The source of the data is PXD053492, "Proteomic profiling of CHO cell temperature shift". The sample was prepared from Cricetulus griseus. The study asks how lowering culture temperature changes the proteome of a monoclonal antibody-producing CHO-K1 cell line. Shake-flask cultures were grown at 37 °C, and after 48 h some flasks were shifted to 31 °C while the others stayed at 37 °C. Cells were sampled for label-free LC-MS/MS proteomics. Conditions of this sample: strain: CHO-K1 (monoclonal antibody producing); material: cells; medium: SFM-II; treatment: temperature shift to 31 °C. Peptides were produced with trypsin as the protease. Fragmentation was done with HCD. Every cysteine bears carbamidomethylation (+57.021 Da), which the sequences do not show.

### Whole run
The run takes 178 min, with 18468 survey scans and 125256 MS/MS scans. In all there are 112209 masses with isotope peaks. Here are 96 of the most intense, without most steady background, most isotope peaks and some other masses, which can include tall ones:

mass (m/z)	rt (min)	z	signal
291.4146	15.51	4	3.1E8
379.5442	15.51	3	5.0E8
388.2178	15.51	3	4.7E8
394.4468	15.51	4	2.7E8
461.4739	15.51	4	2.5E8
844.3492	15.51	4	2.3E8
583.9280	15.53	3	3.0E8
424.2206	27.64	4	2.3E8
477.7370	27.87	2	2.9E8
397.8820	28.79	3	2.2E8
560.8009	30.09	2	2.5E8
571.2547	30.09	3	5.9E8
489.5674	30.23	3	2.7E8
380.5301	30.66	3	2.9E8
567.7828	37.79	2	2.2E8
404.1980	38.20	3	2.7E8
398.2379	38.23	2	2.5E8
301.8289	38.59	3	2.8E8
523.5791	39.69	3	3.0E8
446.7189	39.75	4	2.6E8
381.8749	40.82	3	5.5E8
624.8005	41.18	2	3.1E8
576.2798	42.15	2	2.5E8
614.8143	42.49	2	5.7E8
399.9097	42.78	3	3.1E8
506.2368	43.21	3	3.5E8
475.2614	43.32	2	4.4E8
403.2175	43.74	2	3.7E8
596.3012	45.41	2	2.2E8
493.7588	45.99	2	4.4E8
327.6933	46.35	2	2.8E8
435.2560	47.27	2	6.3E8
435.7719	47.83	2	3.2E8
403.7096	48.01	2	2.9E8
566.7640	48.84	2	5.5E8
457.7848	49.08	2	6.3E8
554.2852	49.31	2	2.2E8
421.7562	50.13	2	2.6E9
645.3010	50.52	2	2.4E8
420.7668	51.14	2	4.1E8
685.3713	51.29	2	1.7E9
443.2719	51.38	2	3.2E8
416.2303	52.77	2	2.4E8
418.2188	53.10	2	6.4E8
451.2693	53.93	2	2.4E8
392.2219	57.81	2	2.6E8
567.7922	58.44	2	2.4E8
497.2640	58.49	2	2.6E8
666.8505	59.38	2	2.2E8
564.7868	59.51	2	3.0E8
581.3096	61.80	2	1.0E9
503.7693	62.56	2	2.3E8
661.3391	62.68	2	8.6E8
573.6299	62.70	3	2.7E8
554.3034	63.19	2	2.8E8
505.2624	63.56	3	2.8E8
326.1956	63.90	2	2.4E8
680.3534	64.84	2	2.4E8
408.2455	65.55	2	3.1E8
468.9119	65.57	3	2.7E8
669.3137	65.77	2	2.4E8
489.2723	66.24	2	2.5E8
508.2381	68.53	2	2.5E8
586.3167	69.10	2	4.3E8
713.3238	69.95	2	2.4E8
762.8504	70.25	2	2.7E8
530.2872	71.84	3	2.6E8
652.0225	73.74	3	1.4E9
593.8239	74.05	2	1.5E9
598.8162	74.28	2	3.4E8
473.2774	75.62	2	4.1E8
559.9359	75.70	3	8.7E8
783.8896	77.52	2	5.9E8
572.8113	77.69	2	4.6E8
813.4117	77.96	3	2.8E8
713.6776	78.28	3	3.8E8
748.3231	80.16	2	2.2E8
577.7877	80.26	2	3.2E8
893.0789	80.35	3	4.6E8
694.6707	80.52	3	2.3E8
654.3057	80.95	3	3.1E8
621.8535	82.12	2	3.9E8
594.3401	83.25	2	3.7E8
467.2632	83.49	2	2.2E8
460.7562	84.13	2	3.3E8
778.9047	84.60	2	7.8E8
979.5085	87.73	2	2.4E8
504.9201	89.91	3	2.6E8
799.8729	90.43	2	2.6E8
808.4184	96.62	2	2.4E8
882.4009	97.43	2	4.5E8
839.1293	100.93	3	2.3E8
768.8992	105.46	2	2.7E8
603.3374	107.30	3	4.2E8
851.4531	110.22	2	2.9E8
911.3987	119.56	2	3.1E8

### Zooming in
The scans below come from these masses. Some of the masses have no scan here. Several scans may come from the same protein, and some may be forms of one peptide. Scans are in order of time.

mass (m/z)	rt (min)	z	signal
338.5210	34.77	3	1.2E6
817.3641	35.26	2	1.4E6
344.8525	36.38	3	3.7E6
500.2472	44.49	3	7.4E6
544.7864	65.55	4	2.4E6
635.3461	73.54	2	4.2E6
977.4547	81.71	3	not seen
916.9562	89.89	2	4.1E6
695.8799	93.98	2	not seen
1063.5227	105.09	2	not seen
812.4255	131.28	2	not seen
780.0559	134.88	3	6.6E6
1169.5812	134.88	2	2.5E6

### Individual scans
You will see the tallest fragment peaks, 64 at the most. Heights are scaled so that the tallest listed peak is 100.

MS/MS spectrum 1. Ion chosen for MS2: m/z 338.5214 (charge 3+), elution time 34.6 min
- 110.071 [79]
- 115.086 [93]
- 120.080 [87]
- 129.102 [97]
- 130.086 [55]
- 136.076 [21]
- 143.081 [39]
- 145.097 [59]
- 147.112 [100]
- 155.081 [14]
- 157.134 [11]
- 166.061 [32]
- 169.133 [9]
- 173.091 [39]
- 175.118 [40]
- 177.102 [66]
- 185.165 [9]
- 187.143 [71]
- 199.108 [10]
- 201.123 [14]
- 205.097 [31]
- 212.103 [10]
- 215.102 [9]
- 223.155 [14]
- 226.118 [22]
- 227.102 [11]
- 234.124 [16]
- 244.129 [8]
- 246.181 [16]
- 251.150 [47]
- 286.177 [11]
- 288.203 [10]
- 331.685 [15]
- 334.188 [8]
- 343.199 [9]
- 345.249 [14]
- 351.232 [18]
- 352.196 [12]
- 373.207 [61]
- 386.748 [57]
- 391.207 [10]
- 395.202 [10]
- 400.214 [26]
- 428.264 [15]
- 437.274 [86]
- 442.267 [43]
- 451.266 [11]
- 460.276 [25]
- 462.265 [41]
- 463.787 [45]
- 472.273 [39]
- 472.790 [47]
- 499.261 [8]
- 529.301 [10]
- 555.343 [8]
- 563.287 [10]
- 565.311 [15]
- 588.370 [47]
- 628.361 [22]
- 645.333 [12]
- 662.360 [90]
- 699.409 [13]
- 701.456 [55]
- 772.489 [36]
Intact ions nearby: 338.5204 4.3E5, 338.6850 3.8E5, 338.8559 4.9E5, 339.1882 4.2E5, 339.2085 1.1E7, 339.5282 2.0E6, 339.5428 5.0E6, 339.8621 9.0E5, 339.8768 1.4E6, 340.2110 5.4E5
Best hit: TIHPNLYR - 99%
Source protein: Protein transport protein Sec24B isoform X2 (Sec24b, A0A9J7J6I2)
Annotation: imm H 110.071, imm Y 136.076, y1 175.118, a2 187.143, y5^2 331.685, b3-H2O 334.188, b3 352.196, y6^2 400.214, y3 451.266, b5 563.287, y4 565.311, y5-NH3 645.333, y5 662.360
Likely co-fragmented peptide: AATALKDVVK (3+, m/z 339.21): b2 143.081, y1 147.112, b3 244.129, y2 246.181, y3 345.249, y4 460.276, y5 588.370, y6 701.456, y7 772.489

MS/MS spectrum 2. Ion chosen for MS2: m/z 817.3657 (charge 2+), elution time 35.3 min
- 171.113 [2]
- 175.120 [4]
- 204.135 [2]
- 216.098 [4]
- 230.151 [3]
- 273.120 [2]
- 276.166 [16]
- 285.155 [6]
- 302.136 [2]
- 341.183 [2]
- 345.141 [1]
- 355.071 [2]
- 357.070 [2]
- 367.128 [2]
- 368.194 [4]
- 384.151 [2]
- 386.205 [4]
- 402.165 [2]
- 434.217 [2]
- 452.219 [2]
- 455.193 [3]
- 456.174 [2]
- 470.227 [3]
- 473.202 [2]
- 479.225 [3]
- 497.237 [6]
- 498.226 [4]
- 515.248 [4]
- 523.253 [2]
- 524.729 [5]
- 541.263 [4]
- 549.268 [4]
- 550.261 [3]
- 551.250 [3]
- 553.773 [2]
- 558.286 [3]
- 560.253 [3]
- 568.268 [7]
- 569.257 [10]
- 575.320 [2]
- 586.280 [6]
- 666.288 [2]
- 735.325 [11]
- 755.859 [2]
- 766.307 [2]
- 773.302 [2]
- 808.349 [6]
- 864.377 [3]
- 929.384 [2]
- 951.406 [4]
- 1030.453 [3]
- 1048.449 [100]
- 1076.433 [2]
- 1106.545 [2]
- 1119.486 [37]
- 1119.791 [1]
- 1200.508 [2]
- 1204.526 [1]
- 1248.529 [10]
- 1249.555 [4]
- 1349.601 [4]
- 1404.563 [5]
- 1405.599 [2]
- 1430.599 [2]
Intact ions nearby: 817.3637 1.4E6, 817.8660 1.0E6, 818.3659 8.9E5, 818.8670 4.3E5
Best hit: LGNTEAPSEGEASDTR - 99%
Source protein: [histone H3]-trimethyl-L-lysine(9) demethylase (H671_2g5738, A0A061IFY6)
Annotation: b2 171.113, y1 175.120, int. NT 216.098, int. GNT 273.120, y2 276.166, b3 285.155, int. TEA 302.136, int. NTE 345.141, b4-H2O 368.194, b4 386.205, b5-H2O 497.237, b5-NH3 498.226, b5 515.248, y10^2 524.729, y5 549.268, y11-H2O^2 551.250, a6 558.286, y11^2 560.253, b6-H2O 568.268, b6-NH3 569.257, b6 586.280, y13-H2O^2 666.288, y7 735.325, prec-H2O^2 808.349, y8 864.377, y9 951.406, y10-H2O 1030.453, y10 1048.449, y11 1119.486, y12 1248.529, y13 1349.601

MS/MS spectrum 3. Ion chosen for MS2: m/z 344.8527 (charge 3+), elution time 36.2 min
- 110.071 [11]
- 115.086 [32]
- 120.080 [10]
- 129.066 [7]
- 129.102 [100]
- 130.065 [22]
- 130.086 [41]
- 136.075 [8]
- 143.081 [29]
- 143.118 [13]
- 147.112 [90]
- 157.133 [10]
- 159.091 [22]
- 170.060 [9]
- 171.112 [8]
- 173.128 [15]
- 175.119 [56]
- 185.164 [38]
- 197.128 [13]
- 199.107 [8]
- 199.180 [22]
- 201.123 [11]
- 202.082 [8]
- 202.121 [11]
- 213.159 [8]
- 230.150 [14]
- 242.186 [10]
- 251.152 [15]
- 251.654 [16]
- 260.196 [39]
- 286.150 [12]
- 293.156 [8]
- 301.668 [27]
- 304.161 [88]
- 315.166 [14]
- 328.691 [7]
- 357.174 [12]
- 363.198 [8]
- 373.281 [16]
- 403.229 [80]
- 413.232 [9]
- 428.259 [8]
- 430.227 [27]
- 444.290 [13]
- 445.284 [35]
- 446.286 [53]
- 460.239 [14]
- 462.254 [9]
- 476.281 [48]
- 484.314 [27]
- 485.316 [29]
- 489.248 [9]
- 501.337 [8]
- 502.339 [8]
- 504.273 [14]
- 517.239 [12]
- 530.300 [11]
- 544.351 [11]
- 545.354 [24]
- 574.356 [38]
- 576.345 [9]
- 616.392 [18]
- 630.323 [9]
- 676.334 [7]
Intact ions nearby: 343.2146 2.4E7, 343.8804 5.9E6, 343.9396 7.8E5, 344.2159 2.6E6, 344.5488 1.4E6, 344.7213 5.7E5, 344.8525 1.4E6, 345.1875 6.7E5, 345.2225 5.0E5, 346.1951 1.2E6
Best hit: LKDSWVER - 99%
Source protein: Lanosterol 14-alpha demethylase (LOC100762189, G3GXG4)
Annotation: imm W 159.091, y1 175.119, y3^2 202.121, b2 242.186, y2-H2O 286.150, y2 304.161, y3 403.229, y7^2 460.239, int. KDSW 517.239, b5 630.323, y5 676.334

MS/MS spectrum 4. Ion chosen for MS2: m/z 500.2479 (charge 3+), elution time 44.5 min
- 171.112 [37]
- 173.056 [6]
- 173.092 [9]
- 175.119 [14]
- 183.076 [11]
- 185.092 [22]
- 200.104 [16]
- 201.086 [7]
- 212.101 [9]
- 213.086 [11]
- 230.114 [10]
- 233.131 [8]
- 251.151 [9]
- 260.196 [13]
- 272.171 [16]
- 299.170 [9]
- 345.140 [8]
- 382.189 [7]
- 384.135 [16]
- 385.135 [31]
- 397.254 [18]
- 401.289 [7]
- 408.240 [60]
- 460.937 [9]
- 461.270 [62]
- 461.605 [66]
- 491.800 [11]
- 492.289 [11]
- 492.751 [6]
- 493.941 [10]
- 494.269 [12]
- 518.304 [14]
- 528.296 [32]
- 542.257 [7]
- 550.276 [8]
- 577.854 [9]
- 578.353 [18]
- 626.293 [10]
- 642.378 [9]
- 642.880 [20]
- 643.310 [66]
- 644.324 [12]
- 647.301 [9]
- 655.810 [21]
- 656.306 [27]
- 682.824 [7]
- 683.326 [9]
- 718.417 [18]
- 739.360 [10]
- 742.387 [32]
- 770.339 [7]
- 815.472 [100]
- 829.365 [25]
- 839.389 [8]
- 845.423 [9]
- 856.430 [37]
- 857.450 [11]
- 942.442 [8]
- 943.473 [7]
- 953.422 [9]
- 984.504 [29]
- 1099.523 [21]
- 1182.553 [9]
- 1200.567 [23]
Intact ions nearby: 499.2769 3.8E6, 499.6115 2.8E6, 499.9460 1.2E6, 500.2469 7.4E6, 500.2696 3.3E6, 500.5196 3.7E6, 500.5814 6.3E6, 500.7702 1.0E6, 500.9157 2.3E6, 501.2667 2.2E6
Best hit: VAQTDGANVDMHLK - 99%
Source protein: Gap junction protein (Gja1, Q80Z93)
Annotation: b2 171.112, y2 260.196, b3 299.170, int. QTD 345.140, int. MHL 382.189, int. DMH 384.135, y3 397.254, y9^2 492.751, y4 528.296, y5-NH3 626.293, b7 643.310, y12-H2O^2 655.810, y12-NH3^2 656.306, y6 742.387, b9-NH3 839.389, b9 856.430, b10-H2O 953.422, y9 984.504, y10 1099.523, y11-H2O 1182.553, y11 1200.567

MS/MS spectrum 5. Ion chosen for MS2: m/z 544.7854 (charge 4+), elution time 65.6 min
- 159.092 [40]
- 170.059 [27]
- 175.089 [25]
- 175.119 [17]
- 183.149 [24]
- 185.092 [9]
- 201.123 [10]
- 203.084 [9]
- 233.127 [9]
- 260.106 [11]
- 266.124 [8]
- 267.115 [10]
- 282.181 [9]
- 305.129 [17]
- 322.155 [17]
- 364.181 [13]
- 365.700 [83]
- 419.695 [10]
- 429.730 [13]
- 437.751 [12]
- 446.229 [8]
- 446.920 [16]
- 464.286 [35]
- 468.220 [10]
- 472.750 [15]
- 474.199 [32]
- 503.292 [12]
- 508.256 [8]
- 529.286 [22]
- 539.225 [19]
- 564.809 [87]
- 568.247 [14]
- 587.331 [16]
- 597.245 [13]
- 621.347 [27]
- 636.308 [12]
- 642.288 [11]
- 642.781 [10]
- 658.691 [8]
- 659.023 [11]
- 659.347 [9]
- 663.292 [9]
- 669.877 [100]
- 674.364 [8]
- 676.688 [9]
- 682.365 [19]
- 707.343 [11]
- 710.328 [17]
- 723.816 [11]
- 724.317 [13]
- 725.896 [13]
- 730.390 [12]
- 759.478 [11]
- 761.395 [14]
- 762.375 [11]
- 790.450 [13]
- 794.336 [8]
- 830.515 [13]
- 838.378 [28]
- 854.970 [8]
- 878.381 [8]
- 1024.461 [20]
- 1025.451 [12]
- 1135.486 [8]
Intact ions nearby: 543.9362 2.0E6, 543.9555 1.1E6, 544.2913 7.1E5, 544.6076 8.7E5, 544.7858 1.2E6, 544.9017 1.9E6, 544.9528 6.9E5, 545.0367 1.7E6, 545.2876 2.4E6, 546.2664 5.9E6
Best hit: MAAGHELQPLAIVDQRPSSR - 99%
Source protein: Gap junction protein (Gja1, Q80Z93)
Annotation: a2 175.089, y1 175.119, int. PS 185.092, b2 203.084, int. AGH 266.124, int. PLA 282.181, y6^2 365.700, b8^2 419.695, y4 446.229, y12^3 446.920, b9^2 468.220, y8^2 472.750, y9^2 529.286, y10^2 564.809, b6 597.245, y11^2 621.347, y18^3 658.691, y18^3 13C 659.023, y12^2 669.877, y19^3 682.365, b7 710.328, y6 730.390, y14^2 790.450, b8 838.378, y15^2 854.970

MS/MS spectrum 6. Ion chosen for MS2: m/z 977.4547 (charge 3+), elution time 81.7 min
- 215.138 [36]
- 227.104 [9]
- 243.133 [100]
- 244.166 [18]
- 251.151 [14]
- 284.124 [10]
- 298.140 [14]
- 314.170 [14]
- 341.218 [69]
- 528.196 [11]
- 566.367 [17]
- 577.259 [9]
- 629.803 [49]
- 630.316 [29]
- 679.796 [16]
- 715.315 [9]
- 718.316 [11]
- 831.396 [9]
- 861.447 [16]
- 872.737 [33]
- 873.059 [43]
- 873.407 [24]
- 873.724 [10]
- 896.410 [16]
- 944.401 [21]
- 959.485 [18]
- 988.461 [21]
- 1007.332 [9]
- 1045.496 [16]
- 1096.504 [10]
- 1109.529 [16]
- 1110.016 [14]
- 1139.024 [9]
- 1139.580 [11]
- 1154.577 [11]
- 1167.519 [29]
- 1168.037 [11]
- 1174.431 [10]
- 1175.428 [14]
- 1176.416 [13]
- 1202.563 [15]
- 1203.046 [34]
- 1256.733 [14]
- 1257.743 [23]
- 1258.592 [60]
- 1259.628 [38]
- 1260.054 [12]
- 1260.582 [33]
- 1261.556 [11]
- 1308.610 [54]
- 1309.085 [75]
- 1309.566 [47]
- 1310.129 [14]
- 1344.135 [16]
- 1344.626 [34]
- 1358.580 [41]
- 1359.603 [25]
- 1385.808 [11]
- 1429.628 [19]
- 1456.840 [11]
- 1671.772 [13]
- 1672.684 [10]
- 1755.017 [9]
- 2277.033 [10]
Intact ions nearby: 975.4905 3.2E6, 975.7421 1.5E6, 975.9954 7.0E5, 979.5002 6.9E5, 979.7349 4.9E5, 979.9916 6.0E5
Best hit: LEAPDADELPRSDFDPGQDTYQQPPK picked at isotope +1 - 90%
Source protein: Aconitate hydratase, mitochondrial (Aco2, A0A8C2QP39)
Annotation: a2 215.138, b2 243.133, y2 244.166, int. APD 284.124, int. EAP 298.140, b3 314.170, y3 341.218, int. PDADE 528.196, y11^2 629.803, int. PRSDFD 718.316, y7 861.447, y23^3 872.737, y24^3 896.410, y17^2 988.461, y19^2 1109.529, y21^2 1202.563, y11 1258.592, y22^2 1260.054, y23^2 1308.610, y24^2 1344.135, y24^2 13C 1344.626, b15 1671.772

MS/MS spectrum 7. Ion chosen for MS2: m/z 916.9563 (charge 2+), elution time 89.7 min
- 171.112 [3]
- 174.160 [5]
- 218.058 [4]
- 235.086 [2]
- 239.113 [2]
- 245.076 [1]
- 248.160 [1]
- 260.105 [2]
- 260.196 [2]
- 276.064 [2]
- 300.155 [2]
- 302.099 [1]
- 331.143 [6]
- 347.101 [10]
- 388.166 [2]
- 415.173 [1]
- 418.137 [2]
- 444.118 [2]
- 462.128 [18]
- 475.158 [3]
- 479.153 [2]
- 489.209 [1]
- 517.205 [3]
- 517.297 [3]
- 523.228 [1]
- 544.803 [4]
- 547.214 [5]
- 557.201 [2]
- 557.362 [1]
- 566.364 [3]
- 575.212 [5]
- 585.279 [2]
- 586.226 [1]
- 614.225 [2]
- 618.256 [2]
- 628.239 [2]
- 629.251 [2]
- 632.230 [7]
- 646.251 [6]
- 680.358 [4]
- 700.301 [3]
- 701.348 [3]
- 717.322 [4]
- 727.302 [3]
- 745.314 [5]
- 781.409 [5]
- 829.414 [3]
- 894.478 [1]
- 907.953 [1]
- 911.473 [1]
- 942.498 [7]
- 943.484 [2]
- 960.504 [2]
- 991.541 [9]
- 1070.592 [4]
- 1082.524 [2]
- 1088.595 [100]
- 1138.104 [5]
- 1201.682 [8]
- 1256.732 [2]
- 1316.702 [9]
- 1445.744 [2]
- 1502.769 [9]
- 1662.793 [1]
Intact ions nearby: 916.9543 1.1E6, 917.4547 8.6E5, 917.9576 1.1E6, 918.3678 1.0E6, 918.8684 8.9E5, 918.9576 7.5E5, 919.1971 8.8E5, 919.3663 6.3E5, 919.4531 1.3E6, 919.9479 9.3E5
Best hit: AVCGEDLPPLTYEQLK - 99%
Source protein: Lanosterol 14-alpha demethylase (LOC100762189, G3GXG4)
Annotation: b2 171.112, int. CG 218.058, int. ED 245.076, int. VC 260.105, y2 260.196, int. GED 302.099, b3 331.143, int. CGE 347.101, b4 388.166, int. CGED 462.128, a5 489.209, b5 517.205, y4 517.297, y9^2 544.803, b6-H2O 614.225, b6 632.230, y5 680.358, int. PPLTYE 701.348, a7 717.322, b7-H2O 727.302, b7 745.314, y6 781.409, prec-H2O^2 907.953, y8 991.541, y9-H2O 1070.592, y9 1088.595, y10 1201.682, y11 1316.702, y12 1445.744, y13 1502.769, y14 1662.793

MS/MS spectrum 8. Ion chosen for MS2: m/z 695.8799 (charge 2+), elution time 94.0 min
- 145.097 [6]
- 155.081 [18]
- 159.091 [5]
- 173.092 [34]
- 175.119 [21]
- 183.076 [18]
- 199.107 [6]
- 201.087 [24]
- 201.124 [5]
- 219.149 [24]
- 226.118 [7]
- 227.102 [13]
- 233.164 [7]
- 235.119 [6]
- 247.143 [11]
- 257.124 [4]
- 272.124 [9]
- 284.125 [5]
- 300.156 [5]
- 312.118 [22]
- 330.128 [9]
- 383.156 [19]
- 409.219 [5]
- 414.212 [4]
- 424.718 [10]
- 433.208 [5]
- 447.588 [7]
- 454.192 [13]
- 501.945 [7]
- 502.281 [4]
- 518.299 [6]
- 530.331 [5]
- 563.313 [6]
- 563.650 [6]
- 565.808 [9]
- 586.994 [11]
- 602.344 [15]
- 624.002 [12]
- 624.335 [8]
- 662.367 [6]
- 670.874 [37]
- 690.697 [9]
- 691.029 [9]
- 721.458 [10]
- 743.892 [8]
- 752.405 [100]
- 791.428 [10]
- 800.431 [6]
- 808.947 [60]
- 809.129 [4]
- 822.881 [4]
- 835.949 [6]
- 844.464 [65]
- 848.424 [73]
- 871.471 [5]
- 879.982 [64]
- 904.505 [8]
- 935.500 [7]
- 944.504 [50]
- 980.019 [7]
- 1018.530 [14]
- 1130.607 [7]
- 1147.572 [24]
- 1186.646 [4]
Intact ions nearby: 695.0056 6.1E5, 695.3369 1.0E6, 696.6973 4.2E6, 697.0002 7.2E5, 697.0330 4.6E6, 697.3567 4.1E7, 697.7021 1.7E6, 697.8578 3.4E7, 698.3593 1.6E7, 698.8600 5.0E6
Best hit: FIPEITTSDVLR - 90%
Source protein: L-2-hydroxyglutarate dehydrogenase, mitochondrial (L2hgdh, A0A9J7H1H6)
Annotation: y1 175.119, a2 233.164, y10^2 565.808, y7 791.428, y8 904.505, y10 1130.607

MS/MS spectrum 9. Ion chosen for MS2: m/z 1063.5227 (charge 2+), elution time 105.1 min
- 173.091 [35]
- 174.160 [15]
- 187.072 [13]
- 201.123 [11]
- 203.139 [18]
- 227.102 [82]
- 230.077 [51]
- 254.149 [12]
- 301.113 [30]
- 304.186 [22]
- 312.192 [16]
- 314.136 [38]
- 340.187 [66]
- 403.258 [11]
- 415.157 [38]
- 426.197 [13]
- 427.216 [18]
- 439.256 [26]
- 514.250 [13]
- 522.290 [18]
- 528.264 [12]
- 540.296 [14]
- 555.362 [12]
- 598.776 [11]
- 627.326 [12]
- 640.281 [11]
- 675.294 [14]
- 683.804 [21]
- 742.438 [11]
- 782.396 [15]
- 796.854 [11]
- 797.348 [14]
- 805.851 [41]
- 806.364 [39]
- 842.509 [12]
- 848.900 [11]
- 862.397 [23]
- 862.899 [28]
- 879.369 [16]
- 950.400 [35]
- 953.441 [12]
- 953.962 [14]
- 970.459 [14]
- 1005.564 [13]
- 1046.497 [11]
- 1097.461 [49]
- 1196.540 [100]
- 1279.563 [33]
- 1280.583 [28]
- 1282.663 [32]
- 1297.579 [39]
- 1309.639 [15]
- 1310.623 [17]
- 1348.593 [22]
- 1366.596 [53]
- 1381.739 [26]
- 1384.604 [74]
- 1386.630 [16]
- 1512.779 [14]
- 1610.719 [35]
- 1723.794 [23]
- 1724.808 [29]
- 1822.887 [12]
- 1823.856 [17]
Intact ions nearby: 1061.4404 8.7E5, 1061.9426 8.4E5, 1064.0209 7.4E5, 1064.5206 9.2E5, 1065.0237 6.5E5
Best hit: NDANPETHAFVTSPEIVTAL - 99%
Source protein: Aconitate hydratase, mitochondrial (Aco2, A0A8C2QP39)
Annotation: int. TA 173.091, int. DA 187.072, int. VT 201.123, y2 203.139, int. PE 227.102, b2 230.077, b3 301.113, y3 304.186, int. SPE 314.136, int. PEI 340.187, y4 403.258, b4 415.157, int. SPEI 427.216, int. PEIV 439.256, b11^2 598.776, b12-H2O^2 640.281, b13-H2O^2 683.804, y7 742.438, b15-H2O^2 796.854, b15-NH3^2 797.348, b15^2 805.851, b16^2 862.397, b16^2 13C 862.899, b8 879.369, b9 950.400, b18-H2O^2 953.441, b18-NH3^2 953.962, b10 1097.461, b11 1196.540, b12-H2O 1279.563, b12 1297.579, b13-H2O 1366.596, b13 1384.604, b15 1610.719, b16 1723.794, b16 13C 1724.808, b17 1822.887

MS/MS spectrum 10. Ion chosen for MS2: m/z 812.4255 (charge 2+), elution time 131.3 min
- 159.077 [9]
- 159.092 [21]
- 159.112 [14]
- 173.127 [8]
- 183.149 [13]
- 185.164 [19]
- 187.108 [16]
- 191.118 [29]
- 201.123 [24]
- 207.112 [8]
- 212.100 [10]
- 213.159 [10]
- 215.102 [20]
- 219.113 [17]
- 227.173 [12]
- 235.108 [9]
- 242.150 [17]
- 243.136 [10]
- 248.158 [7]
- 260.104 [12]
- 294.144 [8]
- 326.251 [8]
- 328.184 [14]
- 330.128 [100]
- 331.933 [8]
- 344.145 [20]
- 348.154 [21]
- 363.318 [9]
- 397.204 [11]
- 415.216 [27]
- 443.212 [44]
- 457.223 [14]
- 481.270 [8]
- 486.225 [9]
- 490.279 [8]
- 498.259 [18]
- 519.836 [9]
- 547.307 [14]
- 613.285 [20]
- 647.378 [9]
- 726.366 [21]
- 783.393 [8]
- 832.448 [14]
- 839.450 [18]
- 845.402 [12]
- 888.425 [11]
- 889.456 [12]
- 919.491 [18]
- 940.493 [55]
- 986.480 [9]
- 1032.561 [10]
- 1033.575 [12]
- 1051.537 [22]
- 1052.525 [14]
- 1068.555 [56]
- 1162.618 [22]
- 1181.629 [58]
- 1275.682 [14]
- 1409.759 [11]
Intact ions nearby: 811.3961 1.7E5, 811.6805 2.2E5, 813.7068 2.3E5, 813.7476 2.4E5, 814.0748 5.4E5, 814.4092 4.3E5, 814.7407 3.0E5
Best hit: VDDILQTLLDSTYK - 99%
Source protein: Lanosterol 14-alpha demethylase (LOC100762189, G3GXG4)
Annotation: a2 187.108, b2 215.102, int. IL 227.173, int. LQ 242.150, b3 330.128, int. DDI 344.145, a4 415.216, b4 443.212, y4 498.259, y5 613.285, y6 726.366, y7 839.450, y8 940.493, y9-NH3 1051.537, y9 1068.555, y10 1181.629, y12 1409.759

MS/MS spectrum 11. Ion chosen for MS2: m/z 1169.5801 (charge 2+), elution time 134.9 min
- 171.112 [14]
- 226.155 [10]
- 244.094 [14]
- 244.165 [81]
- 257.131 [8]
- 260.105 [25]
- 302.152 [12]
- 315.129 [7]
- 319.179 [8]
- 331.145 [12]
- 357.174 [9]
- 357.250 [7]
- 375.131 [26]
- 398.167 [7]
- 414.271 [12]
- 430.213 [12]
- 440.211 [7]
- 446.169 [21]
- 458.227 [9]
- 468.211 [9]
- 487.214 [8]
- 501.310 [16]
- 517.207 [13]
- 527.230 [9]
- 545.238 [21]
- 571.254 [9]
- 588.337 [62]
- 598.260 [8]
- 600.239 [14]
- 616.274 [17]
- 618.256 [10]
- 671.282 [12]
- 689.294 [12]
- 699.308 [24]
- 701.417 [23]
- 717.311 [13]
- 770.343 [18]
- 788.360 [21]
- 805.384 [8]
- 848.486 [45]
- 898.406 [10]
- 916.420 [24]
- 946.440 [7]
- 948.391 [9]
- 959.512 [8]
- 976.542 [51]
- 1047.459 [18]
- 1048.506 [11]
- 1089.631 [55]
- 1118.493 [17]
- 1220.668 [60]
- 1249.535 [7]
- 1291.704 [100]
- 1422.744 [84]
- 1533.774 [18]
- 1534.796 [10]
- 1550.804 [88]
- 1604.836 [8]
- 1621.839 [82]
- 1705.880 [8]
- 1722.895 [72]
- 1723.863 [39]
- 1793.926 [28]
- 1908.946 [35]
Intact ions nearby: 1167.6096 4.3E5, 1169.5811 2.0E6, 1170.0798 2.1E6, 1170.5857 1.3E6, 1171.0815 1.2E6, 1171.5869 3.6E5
Best hit: VAMQDATAQMAMLQFISSGLPK - 99%
Source protein: Aconitate hydratase, mitochondrial (Aco2, A0A8C2QP39)
Annotation: b2 171.112, y2-H2O 226.155, int. QD 244.094, y2 244.165, int. MQ 260.105, b3 302.152, int. QDA 315.129, int. AMQ 331.145, y3 357.250, int. MQD 375.131, y4 414.271, b4 430.213, int. AMQD 446.169, b5-H2O 527.230, b5 545.238, y6 588.337, b6-H2O 598.260, b6 616.274, b7-H2O 699.308, y7 701.417, b8-H2O 770.343, b8 788.360, y8 848.486, b9-H2O 898.406, b9 916.420, y9-NH3 959.512, y9 976.542, b10 1047.459, y10 1089.631, b11 1118.493, y11 1220.668, b12 1249.535, y12 1291.704, y13 1422.744, y14-NH3 1533.774, y14 1550.804, y15 1621.839, y16 1722.895, y17 1793.926, y18 1908.946

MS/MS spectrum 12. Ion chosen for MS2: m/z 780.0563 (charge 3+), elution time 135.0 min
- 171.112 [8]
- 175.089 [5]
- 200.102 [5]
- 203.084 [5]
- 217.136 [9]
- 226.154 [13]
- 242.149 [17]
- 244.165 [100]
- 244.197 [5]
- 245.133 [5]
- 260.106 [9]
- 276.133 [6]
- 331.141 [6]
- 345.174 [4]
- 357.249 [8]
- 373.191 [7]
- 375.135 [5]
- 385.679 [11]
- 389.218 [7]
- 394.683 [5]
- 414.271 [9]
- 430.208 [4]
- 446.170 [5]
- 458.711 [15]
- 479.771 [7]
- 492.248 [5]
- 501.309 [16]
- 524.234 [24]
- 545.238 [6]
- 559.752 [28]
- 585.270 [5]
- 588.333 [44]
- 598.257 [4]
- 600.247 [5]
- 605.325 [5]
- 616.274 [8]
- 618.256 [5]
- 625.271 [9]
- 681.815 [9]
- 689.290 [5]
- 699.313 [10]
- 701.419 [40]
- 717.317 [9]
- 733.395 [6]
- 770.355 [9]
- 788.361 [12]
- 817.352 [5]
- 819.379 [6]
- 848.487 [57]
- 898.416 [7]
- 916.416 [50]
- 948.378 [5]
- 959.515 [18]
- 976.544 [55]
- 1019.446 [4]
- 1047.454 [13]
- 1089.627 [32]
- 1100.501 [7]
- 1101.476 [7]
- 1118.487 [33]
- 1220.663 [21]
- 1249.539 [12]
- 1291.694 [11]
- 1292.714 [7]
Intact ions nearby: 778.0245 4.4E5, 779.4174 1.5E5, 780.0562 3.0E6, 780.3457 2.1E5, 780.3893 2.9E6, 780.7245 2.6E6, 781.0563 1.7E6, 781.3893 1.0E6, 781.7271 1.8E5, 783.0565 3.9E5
The same neutral mass as scan 11, at another charge and at about the same time. Recurring here: that scan's y4, y6, y7, y8, y9, y10, y11 and y12.
Best hit: VAMQDATAQMAMLQFISSGLPK - 99%
Source protein: Aconitate hydratase, mitochondrial (Aco2, A0A8C2QP39)
Annotation: b2 171.112, int. AM-CO 175.089, int. AQ 200.102, int. AM 203.084, int. ML-CO 217.136, y2-H2O 226.154, y5-H2O^2 242.149, y2 244.165, int. ML 245.133, int. MQ 260.106, int. QF 276.133, int. AMQ 331.141, int. ISSG 345.174, y3 357.249, int. MLQ 373.191, int. MQD 375.135, int. LQF 389.218, y4 414.271, b4 430.208, int. AMQD 446.170, y9-H2O^2 479.771, y5 501.309, b5 545.238, y6 588.333, b6-H2O 598.257, b6 616.274, b7-H2O 699.313, y7 701.419, b7 717.317, b8-H2O 770.355, b8 788.361, y8 848.487, b9-H2O 898.416, b9 916.416, y9-NH3 959.515, y9 976.544, b10 1047.454, y10 1089.627, b11-NH3 1101.476, b11 1118.487, y11 1220.663, b12 1249.539, y12 1291.694

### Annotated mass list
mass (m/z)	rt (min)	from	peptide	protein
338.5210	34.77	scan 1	TIHPNLYR	Sec24b
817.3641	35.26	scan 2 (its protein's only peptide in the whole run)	LGNTEAPSEGEASDTR	[histone H3]-trimethyl-L-lysine(9) demethylase (A0A061IFY6) (rests on one peptide)
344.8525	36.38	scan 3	LKDSWVER	Lanosterol 14-alpha demethylase (G3GXG4)
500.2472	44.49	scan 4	VAQTDGANVDMHLK	Gja1
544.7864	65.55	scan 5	MAAGHELQPLAIVDQRPSSR	Gja1
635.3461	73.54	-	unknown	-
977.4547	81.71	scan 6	LEAPDADELPRSDFDPGQDTYQQPPK picked at isotope +1	Aco2
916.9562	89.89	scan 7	AVCGEDLPPLTYEQLK	Lanosterol 14-alpha demethylase (G3GXG4)
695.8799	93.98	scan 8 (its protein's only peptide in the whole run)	FIPEITTSDVLR	L2hgdh (rests on one peptide)
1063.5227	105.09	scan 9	NDANPETHAFVTSPEIVTAL	Aco2
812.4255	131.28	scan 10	VDDILQTLLDSTYK	Lanosterol 14-alpha demethylase (G3GXG4)
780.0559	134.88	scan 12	VAMQDATAQMAMLQFISSGLPK	Aco2
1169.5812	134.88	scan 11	VAMQDATAQMAMLQFISSGLPK	Aco2

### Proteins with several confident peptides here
- Scans 3, 7 and 10: 3 peptides of Lanosterol 14-alpha demethylase (LOC100762189, G3GXG4). These scans cover residues 278-291, 343-358 and 411-418 of its 503 residues.
- Scans 4 and 5: 2 peptides of Gap junction protein (Gja1, Q80Z93). These scans cover residues 115-128 and 347-366 of its 382 residues.
- Scans 6, 9, 11 and 12: 3 peptides of Aconitate hydratase, mitochondrial (Aco2, A0A8C2QP39). These scans cover residues 104-125, 488-507 and 532-557 of its 788 residues.